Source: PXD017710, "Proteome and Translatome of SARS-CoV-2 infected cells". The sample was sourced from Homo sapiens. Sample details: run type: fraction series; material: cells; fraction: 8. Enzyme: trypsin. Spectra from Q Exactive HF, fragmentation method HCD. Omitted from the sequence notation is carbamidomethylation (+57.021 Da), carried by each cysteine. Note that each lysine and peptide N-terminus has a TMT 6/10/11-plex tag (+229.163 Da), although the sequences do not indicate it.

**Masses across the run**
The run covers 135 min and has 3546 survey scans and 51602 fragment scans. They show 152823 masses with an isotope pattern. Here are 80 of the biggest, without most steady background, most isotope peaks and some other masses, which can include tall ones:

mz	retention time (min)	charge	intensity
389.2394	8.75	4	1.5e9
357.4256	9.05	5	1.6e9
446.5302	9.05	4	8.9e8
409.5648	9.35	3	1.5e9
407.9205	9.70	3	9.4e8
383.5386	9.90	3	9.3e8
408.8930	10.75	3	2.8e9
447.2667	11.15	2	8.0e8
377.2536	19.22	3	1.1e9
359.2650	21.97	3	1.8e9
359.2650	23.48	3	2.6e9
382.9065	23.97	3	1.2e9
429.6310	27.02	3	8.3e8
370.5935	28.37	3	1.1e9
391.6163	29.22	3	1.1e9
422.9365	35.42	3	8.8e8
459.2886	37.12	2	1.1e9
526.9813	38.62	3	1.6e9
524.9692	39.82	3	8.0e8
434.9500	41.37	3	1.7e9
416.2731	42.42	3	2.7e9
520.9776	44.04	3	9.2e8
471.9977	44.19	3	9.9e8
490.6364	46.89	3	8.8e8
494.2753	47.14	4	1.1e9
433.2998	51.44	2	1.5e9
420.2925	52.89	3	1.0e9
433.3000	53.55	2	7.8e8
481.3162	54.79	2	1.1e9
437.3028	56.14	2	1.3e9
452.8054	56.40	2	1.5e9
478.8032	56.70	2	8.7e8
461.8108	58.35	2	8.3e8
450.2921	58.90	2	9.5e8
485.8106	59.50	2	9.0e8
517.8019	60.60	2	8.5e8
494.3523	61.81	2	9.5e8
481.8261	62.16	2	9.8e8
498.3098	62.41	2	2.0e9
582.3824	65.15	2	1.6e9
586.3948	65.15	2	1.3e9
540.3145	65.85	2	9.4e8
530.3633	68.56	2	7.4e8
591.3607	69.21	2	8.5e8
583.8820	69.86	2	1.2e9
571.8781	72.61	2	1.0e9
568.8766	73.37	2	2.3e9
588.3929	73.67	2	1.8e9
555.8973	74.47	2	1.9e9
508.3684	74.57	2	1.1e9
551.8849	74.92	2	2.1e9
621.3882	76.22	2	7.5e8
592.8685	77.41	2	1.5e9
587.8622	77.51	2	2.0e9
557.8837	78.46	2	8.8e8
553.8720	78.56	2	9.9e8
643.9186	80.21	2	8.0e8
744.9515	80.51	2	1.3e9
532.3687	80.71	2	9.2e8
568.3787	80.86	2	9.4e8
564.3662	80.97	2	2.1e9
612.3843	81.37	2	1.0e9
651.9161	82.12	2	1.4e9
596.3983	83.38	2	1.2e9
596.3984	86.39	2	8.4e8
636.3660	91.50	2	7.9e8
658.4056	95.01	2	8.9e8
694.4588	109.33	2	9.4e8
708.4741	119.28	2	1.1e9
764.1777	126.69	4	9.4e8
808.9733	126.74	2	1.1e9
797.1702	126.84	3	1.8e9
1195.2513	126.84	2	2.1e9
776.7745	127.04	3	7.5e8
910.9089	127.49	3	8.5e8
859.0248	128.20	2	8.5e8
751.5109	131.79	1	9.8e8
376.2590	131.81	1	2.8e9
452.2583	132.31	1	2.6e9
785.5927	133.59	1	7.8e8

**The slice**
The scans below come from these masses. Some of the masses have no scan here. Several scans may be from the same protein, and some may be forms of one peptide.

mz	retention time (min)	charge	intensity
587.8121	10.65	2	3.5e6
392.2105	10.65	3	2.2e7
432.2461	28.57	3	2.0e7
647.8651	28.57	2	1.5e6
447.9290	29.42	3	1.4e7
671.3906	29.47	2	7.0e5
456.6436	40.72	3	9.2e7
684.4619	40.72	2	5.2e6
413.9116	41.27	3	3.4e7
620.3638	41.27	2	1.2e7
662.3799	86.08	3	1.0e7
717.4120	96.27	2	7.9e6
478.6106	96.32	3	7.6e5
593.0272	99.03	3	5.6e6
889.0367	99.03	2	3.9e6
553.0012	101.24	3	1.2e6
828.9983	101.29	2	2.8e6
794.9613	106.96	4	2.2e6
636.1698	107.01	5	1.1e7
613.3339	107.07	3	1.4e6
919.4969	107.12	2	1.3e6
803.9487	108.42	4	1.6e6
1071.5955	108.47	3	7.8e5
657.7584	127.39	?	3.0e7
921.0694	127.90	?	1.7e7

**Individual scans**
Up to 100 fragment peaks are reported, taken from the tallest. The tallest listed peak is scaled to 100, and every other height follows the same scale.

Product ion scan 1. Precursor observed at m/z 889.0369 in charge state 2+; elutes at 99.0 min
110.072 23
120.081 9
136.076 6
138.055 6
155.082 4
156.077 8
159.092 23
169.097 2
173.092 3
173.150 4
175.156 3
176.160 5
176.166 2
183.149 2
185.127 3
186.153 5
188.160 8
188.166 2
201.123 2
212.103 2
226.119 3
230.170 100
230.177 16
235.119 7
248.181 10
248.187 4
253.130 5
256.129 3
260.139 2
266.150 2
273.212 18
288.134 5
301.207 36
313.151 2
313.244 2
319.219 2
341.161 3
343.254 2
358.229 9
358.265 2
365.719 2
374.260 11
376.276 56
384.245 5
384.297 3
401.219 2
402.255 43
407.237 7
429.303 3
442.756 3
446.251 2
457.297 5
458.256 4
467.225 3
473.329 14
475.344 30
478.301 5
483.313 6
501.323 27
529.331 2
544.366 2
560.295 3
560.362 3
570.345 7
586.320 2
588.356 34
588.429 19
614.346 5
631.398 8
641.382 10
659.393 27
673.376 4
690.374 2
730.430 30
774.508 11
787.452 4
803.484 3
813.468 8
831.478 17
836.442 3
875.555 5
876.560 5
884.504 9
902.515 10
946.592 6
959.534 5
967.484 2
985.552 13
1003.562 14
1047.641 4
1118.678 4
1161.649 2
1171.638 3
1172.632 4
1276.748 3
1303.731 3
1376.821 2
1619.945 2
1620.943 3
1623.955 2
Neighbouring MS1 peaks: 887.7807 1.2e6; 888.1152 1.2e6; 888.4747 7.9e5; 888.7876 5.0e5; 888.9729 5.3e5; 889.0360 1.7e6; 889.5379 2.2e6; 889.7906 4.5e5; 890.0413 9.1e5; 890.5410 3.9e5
Proposed sequence: ATVSAATATWLVK (99%)
Source protein: RUS family member 1 (RUSF1, Q96GQ5)
Annotated peaks:
376.276,y1
475.344,y2
588.429,y3
774.508,y4
875.555,y5
946.592,y6
1047.641,y7
1118.678,y8
1276.748,y10
301.207,b1
402.255,b2
501.323,b3
588.356,b4
659.393,b5
730.430,b6
831.478,b7
902.515,b8
1003.562,b9
358.265,y1-H2O
384.245,b2-H2O
483.313,b3-H2O
570.345,b4-H2O
641.382,b5-H2O
813.468,b7-H2O
884.504,b8-H2O
985.552,b9-H2O
1171.638,b10-H2O
273.212,a1
374.260,a2
473.329,a3
560.362,a4
631.398,a5
803.484,a7
155.082,int(AT-H2O)
173.092,int(AT)
201.123,int(TV)
260.139,int(TW-CO)
288.134,int(TW)
401.219,int(TWL)
159.092,Imm-W
230.170,intact tag
876.560,y5 M+1
1172.632,b10-H2O M+1

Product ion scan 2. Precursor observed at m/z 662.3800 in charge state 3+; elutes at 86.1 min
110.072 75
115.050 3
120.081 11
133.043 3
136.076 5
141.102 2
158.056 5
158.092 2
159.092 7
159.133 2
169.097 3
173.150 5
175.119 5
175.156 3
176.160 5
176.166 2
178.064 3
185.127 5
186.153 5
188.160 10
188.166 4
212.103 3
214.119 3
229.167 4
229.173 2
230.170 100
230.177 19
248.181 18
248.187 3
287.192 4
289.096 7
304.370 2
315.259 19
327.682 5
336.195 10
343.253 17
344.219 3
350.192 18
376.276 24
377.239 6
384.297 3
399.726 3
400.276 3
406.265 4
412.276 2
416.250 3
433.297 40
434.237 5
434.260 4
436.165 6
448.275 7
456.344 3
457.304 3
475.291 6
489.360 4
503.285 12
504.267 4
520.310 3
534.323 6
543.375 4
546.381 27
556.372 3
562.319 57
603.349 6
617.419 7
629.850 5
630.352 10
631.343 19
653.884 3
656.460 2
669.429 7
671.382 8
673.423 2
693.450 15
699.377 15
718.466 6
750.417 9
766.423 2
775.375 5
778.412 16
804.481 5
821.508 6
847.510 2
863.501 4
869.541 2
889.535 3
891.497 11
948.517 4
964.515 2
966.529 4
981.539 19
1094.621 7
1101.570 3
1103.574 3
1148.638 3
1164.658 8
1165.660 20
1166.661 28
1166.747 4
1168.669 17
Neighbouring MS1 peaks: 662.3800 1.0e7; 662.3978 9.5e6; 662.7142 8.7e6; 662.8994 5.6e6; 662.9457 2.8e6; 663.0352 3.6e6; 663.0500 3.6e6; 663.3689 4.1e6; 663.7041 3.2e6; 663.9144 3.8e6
Proposed sequence: FANHVS[Dehydrated]GTLETALGK (85%)
Source protein: Gasdermin-E (GSDME, O60443)
Annotated peaks:
376.276,y1
433.297,y2
546.381,y3
617.419,y4
718.466,y5
847.510,y6
377.239,b1
448.275,b2
562.319,b3
699.377,b4
350.192,b4++
399.726,b5++
434.237,b6++
504.267,b8-H2O++
534.323,a3
671.382,a4
110.072,Imm-H
120.081,Imm-F
230.170,intact tag

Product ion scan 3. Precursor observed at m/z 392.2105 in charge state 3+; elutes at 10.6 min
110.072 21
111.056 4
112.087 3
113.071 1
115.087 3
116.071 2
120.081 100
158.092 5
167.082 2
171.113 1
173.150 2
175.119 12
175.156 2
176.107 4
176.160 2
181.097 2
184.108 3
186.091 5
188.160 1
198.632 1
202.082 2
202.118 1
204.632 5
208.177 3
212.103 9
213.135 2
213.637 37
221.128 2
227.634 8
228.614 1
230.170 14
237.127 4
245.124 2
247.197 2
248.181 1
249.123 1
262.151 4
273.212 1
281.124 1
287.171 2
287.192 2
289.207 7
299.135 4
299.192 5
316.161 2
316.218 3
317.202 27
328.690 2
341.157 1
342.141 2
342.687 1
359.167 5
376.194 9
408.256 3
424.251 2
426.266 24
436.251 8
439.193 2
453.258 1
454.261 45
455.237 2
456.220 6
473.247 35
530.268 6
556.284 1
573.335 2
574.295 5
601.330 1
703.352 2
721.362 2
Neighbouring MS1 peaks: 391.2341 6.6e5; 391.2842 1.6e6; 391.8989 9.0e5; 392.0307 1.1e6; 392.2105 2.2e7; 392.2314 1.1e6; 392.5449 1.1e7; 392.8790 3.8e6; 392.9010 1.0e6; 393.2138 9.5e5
Proposed sequence: SHFTPNSR (99%)
Source protein: Homogentisate 1,2-dioxygenase (HGD, Q93099)
Annotated peaks:
175.119,y1
262.151,y2
376.194,y3
473.247,y4
237.127,y4++
574.295,y5
721.362,y6
317.202,b1
454.261,b2
227.634,b2++
601.330,b3
158.092,y1-NH3
245.124,y2-NH3
359.167,y3-NH3
455.237,y4-H2O
456.220,y4-NH3
228.614,y4-NH3++
556.284,y5-H2O
703.352,y6-H2O
436.251,b2-H2O
342.687,b4-H2O++
289.207,a1
426.266,a2
573.335,a3
184.108,int(PN-CO)
202.082,int(NS)
212.103,int(PN)
221.128,int(FT-CO)
249.123,int(FT)
281.124,int(PNS-H2O)
299.135,int(PNS)
110.072,Imm-H
112.087,Imm-R-NH3
120.081,Imm-F
230.170,intact tag

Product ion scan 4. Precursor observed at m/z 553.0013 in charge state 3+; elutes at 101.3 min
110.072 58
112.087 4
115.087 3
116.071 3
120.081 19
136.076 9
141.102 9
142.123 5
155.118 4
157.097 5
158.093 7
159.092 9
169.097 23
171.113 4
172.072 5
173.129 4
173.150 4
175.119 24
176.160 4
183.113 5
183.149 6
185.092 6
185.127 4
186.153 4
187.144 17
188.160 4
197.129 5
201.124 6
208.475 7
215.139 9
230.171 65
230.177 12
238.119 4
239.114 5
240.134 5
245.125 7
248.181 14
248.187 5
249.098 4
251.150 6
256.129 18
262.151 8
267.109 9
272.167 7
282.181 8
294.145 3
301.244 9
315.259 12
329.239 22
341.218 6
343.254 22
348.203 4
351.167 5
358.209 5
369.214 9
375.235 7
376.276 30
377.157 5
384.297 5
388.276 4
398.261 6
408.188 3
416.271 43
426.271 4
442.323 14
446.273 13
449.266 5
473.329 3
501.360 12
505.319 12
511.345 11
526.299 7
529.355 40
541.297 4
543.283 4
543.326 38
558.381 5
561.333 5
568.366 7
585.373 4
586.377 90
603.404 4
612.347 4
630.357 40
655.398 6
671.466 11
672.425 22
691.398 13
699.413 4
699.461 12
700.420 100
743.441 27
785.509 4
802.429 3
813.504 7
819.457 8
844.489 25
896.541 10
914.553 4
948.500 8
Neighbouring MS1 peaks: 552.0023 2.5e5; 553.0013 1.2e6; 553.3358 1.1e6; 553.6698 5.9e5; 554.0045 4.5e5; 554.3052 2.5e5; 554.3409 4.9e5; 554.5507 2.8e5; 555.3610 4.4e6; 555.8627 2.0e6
Proposed sequence: VSIGNITLSPAISR (99%)
Source protein: F-BAR domain only protein 2 (FCHO2, Q0JRZ9)
Annotated peaks:
175.119,y1
262.151,y2
375.235,y3
446.273,y4
543.326,y5
272.167,y5++
630.357,y6
743.441,y7
844.489,y8
329.239,b1
416.271,b2
529.355,b3
586.377,b4
700.420,b5
813.504,b6
914.553,b7
158.093,y1-NH3
245.125,y2-NH3
358.209,y3-NH3
526.299,y5-NH3
612.347,y6-H2O
398.261,b2-H2O
511.345,b3-H2O
568.366,b4-H2O
896.541,b7-H2O
301.244,a1
388.276,a2
501.360,a3
558.381,a4
672.425,a5
785.509,a6
141.102,int(PA-CO)
157.097,int(SP-CO)
169.097,int(PA)
171.113,int(IG)
172.072,int(GN)
173.129,int(SI-CO)
183.113,int(SI-H2O)
185.092,int(SP)
185.127,int(AI)
187.144,int(IT-CO)
197.129,int(IT-H2O)
201.124,int(SI)
215.139,int(IT)
238.119,int(SPA-H2O)
256.129,int(SPA)
282.181,int(PAI)
369.214,int(LSPA)
112.087,Imm-R-NH3
230.171,intact tag

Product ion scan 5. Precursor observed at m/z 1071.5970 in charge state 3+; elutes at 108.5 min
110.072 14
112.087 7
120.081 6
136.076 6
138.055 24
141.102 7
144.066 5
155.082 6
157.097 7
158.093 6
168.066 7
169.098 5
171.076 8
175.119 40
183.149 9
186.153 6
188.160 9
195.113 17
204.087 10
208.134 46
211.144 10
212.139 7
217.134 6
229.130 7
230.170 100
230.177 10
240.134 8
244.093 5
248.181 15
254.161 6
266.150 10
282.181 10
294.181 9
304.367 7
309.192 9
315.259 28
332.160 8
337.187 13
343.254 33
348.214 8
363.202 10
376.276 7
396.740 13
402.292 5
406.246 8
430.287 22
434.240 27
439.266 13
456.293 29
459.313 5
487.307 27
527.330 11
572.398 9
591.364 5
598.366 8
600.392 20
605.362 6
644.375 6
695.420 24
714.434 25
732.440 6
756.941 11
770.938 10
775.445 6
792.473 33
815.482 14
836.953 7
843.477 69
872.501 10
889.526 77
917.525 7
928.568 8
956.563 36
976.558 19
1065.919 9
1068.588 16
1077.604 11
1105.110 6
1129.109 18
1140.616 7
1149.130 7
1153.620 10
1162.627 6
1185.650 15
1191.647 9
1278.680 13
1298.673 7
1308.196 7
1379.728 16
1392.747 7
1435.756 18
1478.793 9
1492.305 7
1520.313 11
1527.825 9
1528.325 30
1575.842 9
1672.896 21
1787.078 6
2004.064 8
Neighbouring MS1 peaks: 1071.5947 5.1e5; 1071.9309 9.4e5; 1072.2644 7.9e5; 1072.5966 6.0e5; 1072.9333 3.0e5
Proposed sequence: LSGINEIPRPFSPPVTSNTSPPPAAPLAR (99%)
Source protein: F-BAR domain only protein 2 (FCHO2, Q0JRZ9)
Annotated peaks:
175.119,y1
456.293,y4
527.330,y5
598.366,y6
695.420,y7
348.214,y7++
792.473,y8
396.740,y8++
889.526,y9
976.558,y10
1077.604,y11
1191.647,y12
1278.680,y13
1379.728,y14
1478.793,y15
1575.842,y16
1672.896,y17
836.953,y17++
2004.064,y20
1129.109,y22++
1185.650,y23++
1435.756,y28++
343.254,b1
430.287,b2
487.307,b3
600.392,b4
714.434,b5
843.477,b6
956.563,b7
605.362,b9++
770.938,b12++
917.525,b15++
1068.588,b18++
1162.627,b20++
1308.196,b23++
158.093,y1-NH3
229.130,y2-NH3
439.266,y4-NH3
775.445,y8-NH3
872.501,y9-NH3
1298.673,y25-NH3++
1153.620,b20-H2O++
315.259,a1
402.292,a2
459.313,a3
572.398,a4
815.482,a6
928.568,a7
1065.919,p-NH3+++
141.102,int(PA-CO)
169.098,int(PA)
183.149,int(IP-CO)
195.113,int(PP)
211.144,int(IP)
240.134,int(PAA)
244.093,int(NE)
254.161,int(PR)
266.150,int(PPA)
282.181,int(APL)
294.181,int(PPV)
332.160,int(PFS)
337.187,int(PPAA)
363.202,int(PPPA)
434.240,int(PPPAA)
112.087,Imm-R-NH3
120.081,Imm-F
230.170,intact tag

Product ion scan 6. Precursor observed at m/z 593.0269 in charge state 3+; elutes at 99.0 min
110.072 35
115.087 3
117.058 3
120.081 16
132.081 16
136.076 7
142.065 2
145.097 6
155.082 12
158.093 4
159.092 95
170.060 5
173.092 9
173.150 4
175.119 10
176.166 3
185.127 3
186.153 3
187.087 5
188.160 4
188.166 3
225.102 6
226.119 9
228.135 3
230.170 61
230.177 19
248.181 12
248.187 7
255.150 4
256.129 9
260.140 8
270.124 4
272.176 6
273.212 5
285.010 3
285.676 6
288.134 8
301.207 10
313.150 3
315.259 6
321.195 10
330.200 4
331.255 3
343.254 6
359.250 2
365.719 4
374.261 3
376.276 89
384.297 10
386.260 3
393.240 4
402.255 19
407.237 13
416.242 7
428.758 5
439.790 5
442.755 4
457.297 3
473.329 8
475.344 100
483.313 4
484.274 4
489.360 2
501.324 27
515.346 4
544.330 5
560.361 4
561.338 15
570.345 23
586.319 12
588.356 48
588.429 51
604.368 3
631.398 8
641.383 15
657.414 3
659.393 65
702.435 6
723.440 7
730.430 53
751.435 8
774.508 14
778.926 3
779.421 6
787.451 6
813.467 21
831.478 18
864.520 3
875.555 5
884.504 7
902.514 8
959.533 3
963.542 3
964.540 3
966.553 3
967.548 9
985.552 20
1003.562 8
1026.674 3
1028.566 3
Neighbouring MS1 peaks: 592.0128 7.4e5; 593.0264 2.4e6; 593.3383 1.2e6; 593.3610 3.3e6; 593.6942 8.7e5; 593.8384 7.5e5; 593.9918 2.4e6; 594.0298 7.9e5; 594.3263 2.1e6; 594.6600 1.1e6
Same neutral mass as scan 1, in a different charge state and at about the same time. The peaks in common include that scan's b7, b8, b9, y1, y2, y3, y4 and y5.
Proposed sequence: ATVSAATATWLVK (99%)
Source protein: RUS family member 1 (RUSF1, Q96GQ5)
Annotated peaks:
376.276,y1
475.344,y2
588.429,y3
774.508,y4
875.555,y5
301.207,b1
402.255,b2
501.324,b3
588.356,b4
659.393,b5
730.430,b6
831.478,b7
902.514,b8
1003.562,b9
359.250,y1-NH3
483.313,b3-H2O
570.345,b4-H2O
641.383,b5-H2O
813.467,b7-H2O
884.504,b8-H2O
985.552,b9-H2O
273.212,a1
374.261,a2
473.329,a3
560.361,a4
631.398,a5
702.435,a6
145.097,int(AT-CO)
155.082,int(AT-H2O)
173.092,int(AT)
260.140,int(TW-CO)
270.124,int(TW-H2O)
288.134,int(TW)
159.092,Imm-W
230.170,intact tag

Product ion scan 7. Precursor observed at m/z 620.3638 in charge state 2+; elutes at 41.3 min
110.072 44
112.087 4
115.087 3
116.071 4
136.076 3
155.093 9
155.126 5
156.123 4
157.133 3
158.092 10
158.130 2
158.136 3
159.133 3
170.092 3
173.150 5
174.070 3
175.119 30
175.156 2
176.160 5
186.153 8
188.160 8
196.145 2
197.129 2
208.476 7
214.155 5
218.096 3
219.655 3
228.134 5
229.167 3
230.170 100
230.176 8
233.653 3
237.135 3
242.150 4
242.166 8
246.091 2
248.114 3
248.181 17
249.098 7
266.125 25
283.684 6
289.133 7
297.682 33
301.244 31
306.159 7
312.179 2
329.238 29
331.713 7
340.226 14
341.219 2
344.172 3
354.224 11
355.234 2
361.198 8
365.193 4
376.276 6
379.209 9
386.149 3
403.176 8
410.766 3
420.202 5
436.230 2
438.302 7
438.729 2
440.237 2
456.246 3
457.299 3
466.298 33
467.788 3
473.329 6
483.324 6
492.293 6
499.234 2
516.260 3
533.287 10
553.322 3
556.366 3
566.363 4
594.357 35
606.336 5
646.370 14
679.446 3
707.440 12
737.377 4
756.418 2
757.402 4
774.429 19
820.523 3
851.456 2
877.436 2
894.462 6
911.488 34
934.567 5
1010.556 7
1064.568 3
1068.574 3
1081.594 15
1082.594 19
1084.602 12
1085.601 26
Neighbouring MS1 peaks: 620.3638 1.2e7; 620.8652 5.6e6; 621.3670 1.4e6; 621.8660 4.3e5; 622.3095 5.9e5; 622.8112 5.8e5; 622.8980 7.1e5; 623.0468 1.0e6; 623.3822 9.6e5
Proposed sequence: VHQILNMR (99%)
Source protein: Beta-catenin-like protein 1 (CTNNBL1, Q8WYA6)
Annotated peaks:
175.119,y1
306.159,y2
420.202,y3
533.287,y4
646.370,y5
774.429,y6
911.488,y7
456.246,y7++
329.238,b1
466.298,b2
594.357,b3
707.440,b4
354.224,b4++
820.523,b5
410.766,b5++
934.567,b6
467.788,b6++
158.092,y1-NH3
289.133,y2-NH3
403.176,y3-NH3
516.260,y4-NH3
757.402,y6-NH3
379.209,y6-NH3++
894.462,y7-NH3
301.244,a1
438.302,a2
566.363,a3
679.446,a4
214.155,int(QI-CO)
218.096,int(NM-CO)
228.134,int(LN)
242.150,int(QI)
246.091,int(NM)
266.125,int(HQ)
341.219,int(ILN)
355.234,int(QIL)
492.293,int(HQIL)
110.072,Imm-H
112.087,Imm-R-NH3
230.170,intact tag

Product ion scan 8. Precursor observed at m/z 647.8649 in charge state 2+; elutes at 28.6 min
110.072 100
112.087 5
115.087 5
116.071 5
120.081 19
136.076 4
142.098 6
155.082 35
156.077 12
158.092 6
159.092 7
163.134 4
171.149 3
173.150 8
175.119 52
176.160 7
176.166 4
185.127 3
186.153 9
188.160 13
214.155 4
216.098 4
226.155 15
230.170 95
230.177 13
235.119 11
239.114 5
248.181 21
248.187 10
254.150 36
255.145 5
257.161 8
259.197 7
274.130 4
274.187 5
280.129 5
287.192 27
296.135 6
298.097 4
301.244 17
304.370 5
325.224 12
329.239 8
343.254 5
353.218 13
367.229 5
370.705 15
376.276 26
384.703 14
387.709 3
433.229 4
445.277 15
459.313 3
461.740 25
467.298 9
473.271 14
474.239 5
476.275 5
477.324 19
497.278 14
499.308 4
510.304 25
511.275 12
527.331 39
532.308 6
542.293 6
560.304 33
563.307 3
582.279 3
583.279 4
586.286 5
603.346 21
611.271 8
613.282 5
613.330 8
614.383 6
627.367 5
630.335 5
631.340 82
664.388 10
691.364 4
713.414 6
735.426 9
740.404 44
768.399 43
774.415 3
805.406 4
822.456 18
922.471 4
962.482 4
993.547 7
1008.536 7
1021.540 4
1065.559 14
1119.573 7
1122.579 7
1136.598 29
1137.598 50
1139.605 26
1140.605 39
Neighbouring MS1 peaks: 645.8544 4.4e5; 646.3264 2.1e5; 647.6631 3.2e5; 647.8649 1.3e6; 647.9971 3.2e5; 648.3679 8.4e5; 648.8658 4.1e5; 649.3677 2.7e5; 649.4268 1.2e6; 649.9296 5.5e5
Proposed sequence: GWSAHPGVVR (99%)
Source protein: Aldehyde dehydrogenase family 16 member A1 (ALDH16A1, Q8IZ83)
Annotated peaks:
175.119,y1
274.187,y2
527.331,y5
664.388,y6
735.426,y7
822.456,y8
1008.536,y9
287.192,b1
473.271,b2
560.304,b3
631.340,b4
768.399,b5
384.703,b5++
433.229,b6++
922.471,b7
461.740,b7++
1021.540,b8
511.275,b8++
158.092,y1-NH3
257.161,y2-NH3
510.304,y5-NH3
542.293,b3-H2O
613.330,b4-H2O
259.197,a1
445.277,a2
532.308,a3
603.346,a4
740.404,a5
993.547,a8
155.082,int(PG)
235.119,int(HP)
254.150,int(PGV)
296.135,int(SAH)
353.218,int(PGVV)
110.072,Imm-H
112.087,Imm-R-NH3
159.092,Imm-W
230.170,intact tag

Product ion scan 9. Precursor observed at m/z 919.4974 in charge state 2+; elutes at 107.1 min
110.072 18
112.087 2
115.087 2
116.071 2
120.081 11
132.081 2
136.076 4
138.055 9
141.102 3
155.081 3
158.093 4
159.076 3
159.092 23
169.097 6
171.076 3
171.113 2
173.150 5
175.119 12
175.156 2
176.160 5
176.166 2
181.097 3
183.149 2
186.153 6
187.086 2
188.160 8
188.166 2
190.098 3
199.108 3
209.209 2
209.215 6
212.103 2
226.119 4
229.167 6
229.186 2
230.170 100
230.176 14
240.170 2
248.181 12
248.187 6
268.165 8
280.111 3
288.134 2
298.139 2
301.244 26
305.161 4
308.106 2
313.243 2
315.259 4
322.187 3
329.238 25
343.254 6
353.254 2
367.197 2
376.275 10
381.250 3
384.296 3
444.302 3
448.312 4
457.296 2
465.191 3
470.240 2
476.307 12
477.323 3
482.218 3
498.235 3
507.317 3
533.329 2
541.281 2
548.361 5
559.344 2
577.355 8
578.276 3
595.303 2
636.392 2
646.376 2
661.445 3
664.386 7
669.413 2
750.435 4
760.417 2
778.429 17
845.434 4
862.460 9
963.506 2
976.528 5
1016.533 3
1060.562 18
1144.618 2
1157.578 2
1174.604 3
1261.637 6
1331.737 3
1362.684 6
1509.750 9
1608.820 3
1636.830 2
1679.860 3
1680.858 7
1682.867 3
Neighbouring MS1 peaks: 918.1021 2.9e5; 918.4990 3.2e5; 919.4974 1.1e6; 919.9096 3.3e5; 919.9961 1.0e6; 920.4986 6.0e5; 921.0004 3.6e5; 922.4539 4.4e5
Proposed sequence: VFTSNPTPAVLCFR (99%)
Source protein: F-BAR domain only protein 2 (FCHO2, Q0JRZ9)
Annotated peaks:
175.119,y1
322.187,y2
482.218,y3
595.303,y4
862.460,y7
963.506,y8
1060.562,y9
1174.604,y10
1261.637,y11
1362.684,y12
1509.750,y13
329.238,b1
476.307,b2
577.355,b3
664.386,b4
778.429,b5
976.528,b7
1144.618,b9
158.093,y1-NH3
305.161,y2-NH3
465.191,y3-NH3
578.276,y4-NH3
845.434,y7-NH3
1157.578,y10-NH3
559.344,b3-H2O
646.376,b4-H2O
760.417,b5-H2O
301.244,a1
448.312,a2
636.392,a4
750.435,a5
268.165,int(PAV)
367.197,int(PTPA)
381.250,int(PAVL)
541.281,int(PAVLC)
112.087,Imm-R-NH3
120.081,Imm-F
230.170,intact tag

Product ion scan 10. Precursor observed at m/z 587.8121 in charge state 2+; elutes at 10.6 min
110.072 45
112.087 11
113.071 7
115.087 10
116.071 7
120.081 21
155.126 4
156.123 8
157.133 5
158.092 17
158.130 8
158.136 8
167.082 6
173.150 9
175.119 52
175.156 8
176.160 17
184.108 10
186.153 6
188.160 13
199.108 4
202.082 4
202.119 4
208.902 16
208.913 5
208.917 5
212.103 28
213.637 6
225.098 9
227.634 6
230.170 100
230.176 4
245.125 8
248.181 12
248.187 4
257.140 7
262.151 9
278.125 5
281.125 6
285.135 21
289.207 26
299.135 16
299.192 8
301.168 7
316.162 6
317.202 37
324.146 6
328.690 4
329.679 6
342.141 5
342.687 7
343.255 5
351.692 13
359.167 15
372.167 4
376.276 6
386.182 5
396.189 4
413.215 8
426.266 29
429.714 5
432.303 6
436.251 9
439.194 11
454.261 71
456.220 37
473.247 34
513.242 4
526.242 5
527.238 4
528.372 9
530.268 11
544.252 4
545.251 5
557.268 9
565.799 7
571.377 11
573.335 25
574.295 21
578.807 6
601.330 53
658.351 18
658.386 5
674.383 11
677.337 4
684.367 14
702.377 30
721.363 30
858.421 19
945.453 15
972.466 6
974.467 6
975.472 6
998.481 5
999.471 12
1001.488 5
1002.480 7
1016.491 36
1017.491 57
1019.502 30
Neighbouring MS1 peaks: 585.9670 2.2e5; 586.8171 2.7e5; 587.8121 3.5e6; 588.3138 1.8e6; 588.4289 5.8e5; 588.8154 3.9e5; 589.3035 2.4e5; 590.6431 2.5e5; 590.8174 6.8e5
Same neutral mass as scan 3, at another charge and at about the same time. The peaks in common include that scan's b1, b2, b3, y1, y2, y4, y5 and y6.
Proposed sequence: SHFTPNSR (99%)
Source protein: Homogentisate 1,2-dioxygenase (HGD, Q93099)
Annotated peaks:
175.119,y1
262.151,y2
473.247,y4
574.295,y5
721.363,y6
858.421,y7
429.714,y7++
317.202,b1
454.261,b2
601.330,b3
702.377,b4
351.692,b4++
158.092,y1-NH3
245.125,y2-NH3
359.167,y3-NH3
456.220,y4-NH3
557.268,y5-NH3
436.251,b2-H2O
684.367,b4-H2O
342.687,b4-H2O++
289.207,a1
426.266,a2
573.335,a3
674.383,a4
578.807,p-H2O++
184.108,int(PN-CO)
199.108,int(TP)
202.082,int(NS)
212.103,int(PN)
257.140,int(HF-CO)
281.125,int(PNS-H2O)
285.135,int(HF)
299.135,int(PNS)
386.182,int(HFT)
110.072,Imm-H
112.087,Imm-R-NH3
120.081,Imm-F
230.170,intact tag

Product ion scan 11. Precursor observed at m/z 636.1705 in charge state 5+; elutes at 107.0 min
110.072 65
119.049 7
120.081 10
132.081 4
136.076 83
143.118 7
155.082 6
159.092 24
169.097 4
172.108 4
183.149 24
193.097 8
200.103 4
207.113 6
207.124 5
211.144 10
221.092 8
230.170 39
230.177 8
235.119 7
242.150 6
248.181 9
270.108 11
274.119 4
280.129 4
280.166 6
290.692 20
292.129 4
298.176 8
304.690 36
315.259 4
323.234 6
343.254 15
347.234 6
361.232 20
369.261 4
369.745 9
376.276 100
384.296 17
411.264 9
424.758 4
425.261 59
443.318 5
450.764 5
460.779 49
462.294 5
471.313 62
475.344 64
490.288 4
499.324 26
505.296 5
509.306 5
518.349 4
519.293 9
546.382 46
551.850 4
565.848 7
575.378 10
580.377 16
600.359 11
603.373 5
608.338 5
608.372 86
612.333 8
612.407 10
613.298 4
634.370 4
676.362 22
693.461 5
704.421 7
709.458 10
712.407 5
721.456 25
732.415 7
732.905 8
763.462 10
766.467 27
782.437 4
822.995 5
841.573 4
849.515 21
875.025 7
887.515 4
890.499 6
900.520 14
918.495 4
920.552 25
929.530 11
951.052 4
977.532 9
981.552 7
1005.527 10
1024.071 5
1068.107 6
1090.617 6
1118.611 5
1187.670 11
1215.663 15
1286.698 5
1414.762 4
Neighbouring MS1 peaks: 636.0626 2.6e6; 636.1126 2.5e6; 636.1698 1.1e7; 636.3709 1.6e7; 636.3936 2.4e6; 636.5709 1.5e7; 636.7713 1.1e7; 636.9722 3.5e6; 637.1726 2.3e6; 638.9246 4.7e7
Proposed sequence: LQHIQAPLSWELVRPHIYGYAVK (99%)
Source protein: Thiol S-methyltransferase TMT1A (TMT1A, Q9H8H3)
Annotated peaks:
376.276,y1
475.344,y2
546.382,y3
766.467,y5
929.530,y6
822.995,y12++
887.515,y13++
1024.071,y15++
343.254,b1
471.313,b2
608.372,b3
304.690,b3++
721.456,b4
361.232,b4++
849.515,b5
425.261,b5++
920.552,b6
460.779,b6++
509.306,b7++
565.848,b8++
951.052,b14++
634.370,b14+++
1068.107,b16++
712.407,b16+++
600.359,b9-H2O++
315.259,a1
443.318,a2
580.377,a3
693.461,a4
169.097,int(AP)
172.108,int(QA-CO)
183.149,int(PL-CO)
193.097,int(YG-CO)
200.103,int(QA)
207.124,int(PH-CO)
211.144,int(PL)
221.092,int(YG)
235.119,int(PH)
242.150,int(IQ)
274.119,int(SW)
280.166,int(PLS-H2O)
292.129,int(GYA)
298.176,int(PLS)
369.261,int(LVR)
490.288,int(VRPH)
613.298,int(PLSWE)
110.072,Imm-H
136.076,Imm-Y
159.092,Imm-W
230.170,intact tag

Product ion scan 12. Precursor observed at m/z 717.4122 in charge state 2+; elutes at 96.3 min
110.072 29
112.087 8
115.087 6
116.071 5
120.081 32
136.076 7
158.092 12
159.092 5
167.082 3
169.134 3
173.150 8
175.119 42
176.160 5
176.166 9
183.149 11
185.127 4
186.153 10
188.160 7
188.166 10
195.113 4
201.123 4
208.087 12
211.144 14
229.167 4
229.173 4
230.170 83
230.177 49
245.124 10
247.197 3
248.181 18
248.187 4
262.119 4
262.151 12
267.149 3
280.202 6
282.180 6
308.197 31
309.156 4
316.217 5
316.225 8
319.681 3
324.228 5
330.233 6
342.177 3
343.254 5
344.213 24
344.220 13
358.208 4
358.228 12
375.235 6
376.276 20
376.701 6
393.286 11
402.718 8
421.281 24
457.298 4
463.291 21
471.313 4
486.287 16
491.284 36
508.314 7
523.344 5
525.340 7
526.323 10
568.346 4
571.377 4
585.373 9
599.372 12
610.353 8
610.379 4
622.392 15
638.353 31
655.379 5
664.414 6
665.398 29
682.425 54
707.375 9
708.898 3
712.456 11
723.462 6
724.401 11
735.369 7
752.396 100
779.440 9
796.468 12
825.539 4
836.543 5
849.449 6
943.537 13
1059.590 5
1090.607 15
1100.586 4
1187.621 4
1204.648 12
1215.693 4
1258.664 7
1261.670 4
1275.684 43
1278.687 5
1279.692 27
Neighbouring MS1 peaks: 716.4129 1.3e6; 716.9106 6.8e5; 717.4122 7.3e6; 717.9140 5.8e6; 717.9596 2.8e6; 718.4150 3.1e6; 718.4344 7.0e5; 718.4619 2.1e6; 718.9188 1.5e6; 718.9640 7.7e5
Proposed sequence: NFFNPPIISR (99%)
Source protein: Coagulation factor V (F5, P12259)
Annotated peaks:
175.119,y1
262.151,y2
375.235,y3
585.373,y5
682.425,y6
796.468,y7
943.537,y8
1090.607,y9
344.213,b1
491.284,b2
638.353,b3
752.396,b4
849.449,b5
1059.590,b7
158.092,y1-NH3
245.124,y2-NH3
358.208,y3-NH3
568.346,y5-NH3
664.414,y6-H2O
665.398,y6-NH3
779.440,y7-NH3
735.369,b4-NH3
316.217,a1
463.291,a2
610.353,a3
724.401,a4
708.898,p-NH3++
183.149,int(PI-CO)
195.113,int(PP)
201.123,int(IS)
211.144,int(PI)
262.119,int(FN)
308.197,int(PPI)
309.156,int(NPP)
324.228,int(PII)
421.281,int(PPII)
508.314,int(PPIIS)
112.087,Imm-R-NH3
120.081,Imm-F
230.170,intact tag
Likely co-fragmented peptide: QQILLSFK/2 at m/z 717.96, with y1 376.276, b2 486.287, y2 523.344, b3 599.372, y3 610.379, b4 712.456, y4 723.462, b5 825.539, y5 836.543

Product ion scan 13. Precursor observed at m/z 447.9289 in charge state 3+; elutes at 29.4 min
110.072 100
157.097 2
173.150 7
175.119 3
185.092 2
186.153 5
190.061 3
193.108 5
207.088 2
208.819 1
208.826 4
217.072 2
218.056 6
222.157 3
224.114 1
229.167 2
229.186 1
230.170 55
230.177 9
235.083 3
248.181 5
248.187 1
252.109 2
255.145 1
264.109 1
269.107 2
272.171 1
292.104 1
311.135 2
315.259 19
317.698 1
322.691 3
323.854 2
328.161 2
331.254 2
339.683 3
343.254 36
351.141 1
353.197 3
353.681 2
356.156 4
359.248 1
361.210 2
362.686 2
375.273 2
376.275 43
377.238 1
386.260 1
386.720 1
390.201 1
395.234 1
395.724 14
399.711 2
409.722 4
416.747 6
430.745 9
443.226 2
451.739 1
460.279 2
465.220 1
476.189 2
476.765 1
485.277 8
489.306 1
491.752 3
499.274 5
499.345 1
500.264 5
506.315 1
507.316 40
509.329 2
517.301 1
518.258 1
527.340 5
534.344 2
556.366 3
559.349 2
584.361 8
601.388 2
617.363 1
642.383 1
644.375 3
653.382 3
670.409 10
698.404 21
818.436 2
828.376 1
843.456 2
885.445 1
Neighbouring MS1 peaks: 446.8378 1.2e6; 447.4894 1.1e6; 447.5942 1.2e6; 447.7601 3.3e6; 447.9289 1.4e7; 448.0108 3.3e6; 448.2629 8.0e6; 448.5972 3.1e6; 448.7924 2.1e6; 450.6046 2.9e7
Proposed sequence: LPSGNHMK (99%)
Source protein: Cell surface glycoprotein MUC18 (MCAM, P43121)
Annotated peaks:
376.275,y1
507.316,y2
644.375,y3
322.691,y3++
451.739,y6++
500.264,y7++
343.254,b1
527.340,b3
584.361,b4
698.404,b5
359.248,y1-NH3
489.306,y2-H2O
399.711,y5-NH3++
885.445,y6-NH3
443.226,y6-NH3++
491.752,y7-NH3++
509.329,b3-H2O
818.436,b6-NH3
409.722,b6-NH3++
315.259,a1
499.345,a3
556.366,a4
670.409,a5
157.097,int(PS-CO)
185.092,int(PS)
224.114,int(NH-CO)
252.109,int(NH)
269.107,int(HM)
356.156,int(PSGN)
110.072,Imm-H
230.170,intact tag

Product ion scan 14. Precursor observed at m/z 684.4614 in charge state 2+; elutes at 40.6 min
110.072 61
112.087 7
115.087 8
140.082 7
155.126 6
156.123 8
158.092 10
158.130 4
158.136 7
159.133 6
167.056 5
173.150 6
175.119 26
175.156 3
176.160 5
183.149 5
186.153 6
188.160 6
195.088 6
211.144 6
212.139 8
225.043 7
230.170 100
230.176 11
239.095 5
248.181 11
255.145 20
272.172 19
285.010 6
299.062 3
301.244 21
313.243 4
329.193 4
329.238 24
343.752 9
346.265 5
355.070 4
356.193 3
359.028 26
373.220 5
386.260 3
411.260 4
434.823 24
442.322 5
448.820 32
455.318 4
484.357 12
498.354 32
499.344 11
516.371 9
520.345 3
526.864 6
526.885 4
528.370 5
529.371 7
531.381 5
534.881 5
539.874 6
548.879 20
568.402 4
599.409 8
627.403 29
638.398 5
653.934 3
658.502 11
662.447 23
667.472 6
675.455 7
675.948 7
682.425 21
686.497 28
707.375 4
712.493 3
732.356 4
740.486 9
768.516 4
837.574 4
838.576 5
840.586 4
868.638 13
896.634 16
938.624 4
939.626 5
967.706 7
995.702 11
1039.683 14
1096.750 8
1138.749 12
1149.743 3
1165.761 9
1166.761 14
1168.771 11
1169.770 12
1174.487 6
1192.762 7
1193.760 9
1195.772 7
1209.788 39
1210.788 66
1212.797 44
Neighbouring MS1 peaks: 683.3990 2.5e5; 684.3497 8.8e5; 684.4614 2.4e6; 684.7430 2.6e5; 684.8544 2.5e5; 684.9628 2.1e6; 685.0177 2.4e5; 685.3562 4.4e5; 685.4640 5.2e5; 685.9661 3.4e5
Proposed sequence: VKPIVTPR (99%)
Source protein: Guanine deaminase (GDA, Q9Y2T3)
Annotated peaks:
175.119,y1
272.172,y2
373.220,y3
682.425,y6
1039.683,y7
520.345,y7++
329.238,b1
686.497,b2
896.634,b4
448.820,b4++
995.702,b5
498.354,b5++
1096.750,b6
548.879,b6++
158.092,y1-NH3
255.145,y2-NH3
356.193,y3-NH3
539.874,b6-H2O++
301.244,a1
658.502,a2
868.638,a4
967.706,a5
675.455,p-H2O++
675.948,p-NH3++
411.260,int(PIVT)
568.402,int(KPI)
667.472,int(KPIV)
112.087,Imm-R-NH3
230.170,intact tag

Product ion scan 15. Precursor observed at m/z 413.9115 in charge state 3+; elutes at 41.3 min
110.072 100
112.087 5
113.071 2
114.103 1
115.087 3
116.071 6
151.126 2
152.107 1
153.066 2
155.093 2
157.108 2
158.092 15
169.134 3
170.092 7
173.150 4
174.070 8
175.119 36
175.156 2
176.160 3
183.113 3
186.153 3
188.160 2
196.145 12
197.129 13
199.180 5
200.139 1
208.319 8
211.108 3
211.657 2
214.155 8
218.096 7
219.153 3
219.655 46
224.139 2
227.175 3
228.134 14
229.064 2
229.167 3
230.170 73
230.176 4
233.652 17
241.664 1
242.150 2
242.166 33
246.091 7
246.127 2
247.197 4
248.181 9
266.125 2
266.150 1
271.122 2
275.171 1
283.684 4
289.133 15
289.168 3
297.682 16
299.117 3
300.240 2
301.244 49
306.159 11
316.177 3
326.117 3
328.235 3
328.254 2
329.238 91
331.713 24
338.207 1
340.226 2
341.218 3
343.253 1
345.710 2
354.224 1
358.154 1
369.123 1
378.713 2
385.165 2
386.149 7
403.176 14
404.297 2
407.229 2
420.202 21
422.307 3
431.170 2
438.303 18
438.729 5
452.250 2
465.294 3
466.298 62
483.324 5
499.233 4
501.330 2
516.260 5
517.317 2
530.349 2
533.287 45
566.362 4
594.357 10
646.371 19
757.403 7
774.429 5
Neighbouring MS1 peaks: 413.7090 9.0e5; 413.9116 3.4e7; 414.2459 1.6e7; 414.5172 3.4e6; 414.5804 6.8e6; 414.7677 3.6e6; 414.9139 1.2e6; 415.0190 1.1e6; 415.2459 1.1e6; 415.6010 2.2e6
The same neutral mass as scan 7, in a different charge state and at about the same time. Shared peaks include scan 7's b3, b4++, y1, y2, y3, y4, y5 and y6.
Proposed sequence: VHQILNMR (99%)
Source protein: Beta-catenin-like protein 1 (CTNNBL1, Q8WYA6)
Annotated peaks:
175.119,y1
306.159,y2
420.202,y3
533.287,y4
646.371,y5
774.429,y6
329.238,b1
466.298,b2
233.652,b2++
594.357,b3
297.682,b3++
354.224,b4++
157.108,y1-H2O
158.092,y1-NH3
289.133,y2-NH3
403.176,y3-NH3
516.260,y4-NH3
757.403,y6-NH3
289.168,b3-NH3++
345.710,b4-NH3++
301.244,a1
438.303,a2
566.362,a3
199.180,int(IL-CO)
200.139,int(LN-CO)
214.155,int(QI-CO)
218.096,int(NM-CO)
227.175,int(IL)
228.134,int(LN)
242.150,int(QI)
246.091,int(NM)
266.125,int(HQ)
341.218,int(ILN)
110.072,Imm-H
112.087,Imm-R-NH3
230.170,intact tag

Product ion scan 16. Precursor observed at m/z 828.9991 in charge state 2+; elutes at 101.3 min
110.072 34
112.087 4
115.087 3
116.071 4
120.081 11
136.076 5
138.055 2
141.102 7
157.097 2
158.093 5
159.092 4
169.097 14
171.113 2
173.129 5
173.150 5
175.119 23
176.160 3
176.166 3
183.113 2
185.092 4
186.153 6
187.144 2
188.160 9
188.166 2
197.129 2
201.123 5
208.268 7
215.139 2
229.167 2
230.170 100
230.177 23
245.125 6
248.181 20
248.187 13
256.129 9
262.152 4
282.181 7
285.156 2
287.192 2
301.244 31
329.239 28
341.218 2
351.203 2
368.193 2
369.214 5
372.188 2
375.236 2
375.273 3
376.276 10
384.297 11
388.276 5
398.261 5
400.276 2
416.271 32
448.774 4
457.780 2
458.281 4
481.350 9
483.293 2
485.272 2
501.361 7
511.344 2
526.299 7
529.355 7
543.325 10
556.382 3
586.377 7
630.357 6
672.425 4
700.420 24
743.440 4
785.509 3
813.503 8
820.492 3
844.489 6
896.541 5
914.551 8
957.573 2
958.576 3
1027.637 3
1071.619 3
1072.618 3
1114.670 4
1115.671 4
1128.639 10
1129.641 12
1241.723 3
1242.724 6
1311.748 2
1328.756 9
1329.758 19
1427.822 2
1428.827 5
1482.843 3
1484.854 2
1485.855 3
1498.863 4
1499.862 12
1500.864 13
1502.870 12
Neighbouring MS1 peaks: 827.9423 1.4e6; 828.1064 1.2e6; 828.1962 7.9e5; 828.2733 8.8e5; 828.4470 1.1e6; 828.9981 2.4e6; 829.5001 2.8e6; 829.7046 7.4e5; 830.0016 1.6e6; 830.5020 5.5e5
The same neutral mass as scan 4, at another charge and at about the same time. Recurring here: that scan's b7, y1, y2, y3, y5, y6, y7 and y8.
Proposed sequence: VSIGNITLSPAISR (99%)
Source protein: F-BAR domain only protein 2 (FCHO2, Q0JRZ9)
Annotated peaks:
175.119,y1
262.152,y2
375.236,y3
543.325,y5
630.357,y6
743.440,y7
844.489,y8
957.573,y9
1071.619,y10
1128.639,y11
1241.723,y12
1328.756,y13
329.239,b1
416.271,b2
529.355,b3
586.377,b4
700.420,b5
813.503,b6
914.551,b7
1027.637,b8
1114.670,b9
158.093,y1-NH3
245.125,y2-NH3
526.299,y5-NH3
398.261,b2-H2O
511.344,b3-H2O
896.541,b7-H2O
301.244,a1
388.276,a2
501.361,a3
672.425,a5
785.509,a6
256.129,int(SPA)
282.181,int(PAI)
285.156,int(IGN)
369.214,int(LSPA)
372.188,int(SIGN)
112.087,Imm-R-NH3
230.170,intact tag
1072.618,y10 M+1
1115.671,b9 M+1
1129.641,y11 M+1

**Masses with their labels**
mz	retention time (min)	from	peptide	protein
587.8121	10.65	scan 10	SHFTPNSR	HGD
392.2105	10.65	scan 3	SHFTPNSR	HGD
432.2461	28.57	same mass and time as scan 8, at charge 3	GWSAHPGVVR	ALDH16A1
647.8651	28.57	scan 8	GWSAHPGVVR	ALDH16A1
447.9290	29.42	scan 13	LPSGNHMK	MCAM
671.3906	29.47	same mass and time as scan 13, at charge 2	LPSGNHMK	MCAM
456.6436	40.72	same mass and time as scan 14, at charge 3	VKPIVTPR	GDA
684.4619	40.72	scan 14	VKPIVTPR	GDA
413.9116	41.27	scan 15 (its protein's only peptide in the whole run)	VHQILNMR	CTNNBL1 (rests on one peptide)
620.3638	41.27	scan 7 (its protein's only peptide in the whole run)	VHQILNMR	CTNNBL1 (rests on one peptide)
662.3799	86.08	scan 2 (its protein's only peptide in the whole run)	FANHVS[Dehydrated]GTLETALGK	GSDME (rests on one peptide)
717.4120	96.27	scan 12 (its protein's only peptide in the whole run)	NFFNPPIISR	F5 (rests on one peptide)
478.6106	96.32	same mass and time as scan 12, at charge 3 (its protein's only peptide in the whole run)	NFFNPPIISR	F5 (rests on one peptide)
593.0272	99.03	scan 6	ATVSAATATWLVK	RUSF1
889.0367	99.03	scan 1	ATVSAATATWLVK	RUSF1
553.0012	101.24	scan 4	VSIGNITLSPAISR	FCHO2
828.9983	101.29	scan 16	VSIGNITLSPAISR	FCHO2
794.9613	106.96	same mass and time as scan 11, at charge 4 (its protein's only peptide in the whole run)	LQHIQAPLSWELVRPHIYGYAVK	TMT1A (rests on one peptide)
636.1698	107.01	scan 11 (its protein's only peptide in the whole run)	LQHIQAPLSWELVRPHIYGYAVK	TMT1A (rests on one peptide)
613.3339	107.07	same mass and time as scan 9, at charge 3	VFTSNPTPAVLCFR	FCHO2
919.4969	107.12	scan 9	VFTSNPTPAVLCFR	FCHO2
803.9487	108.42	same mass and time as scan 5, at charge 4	LSGINEIPRPFSPPVTSNTSPPPAAPLAR	FCHO2
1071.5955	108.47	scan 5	LSGINEIPRPFSPPVTSNTSPPPAAPLAR	FCHO2
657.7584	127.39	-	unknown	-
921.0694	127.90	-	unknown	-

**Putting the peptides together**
- Scans 4, 5, 9 and 16: 3 peptides of F-BAR domain only protein 2 (FCHO2, Q0JRZ9). These scans cover residues 379-392, 477-505 and 584-597 of its 810 residues.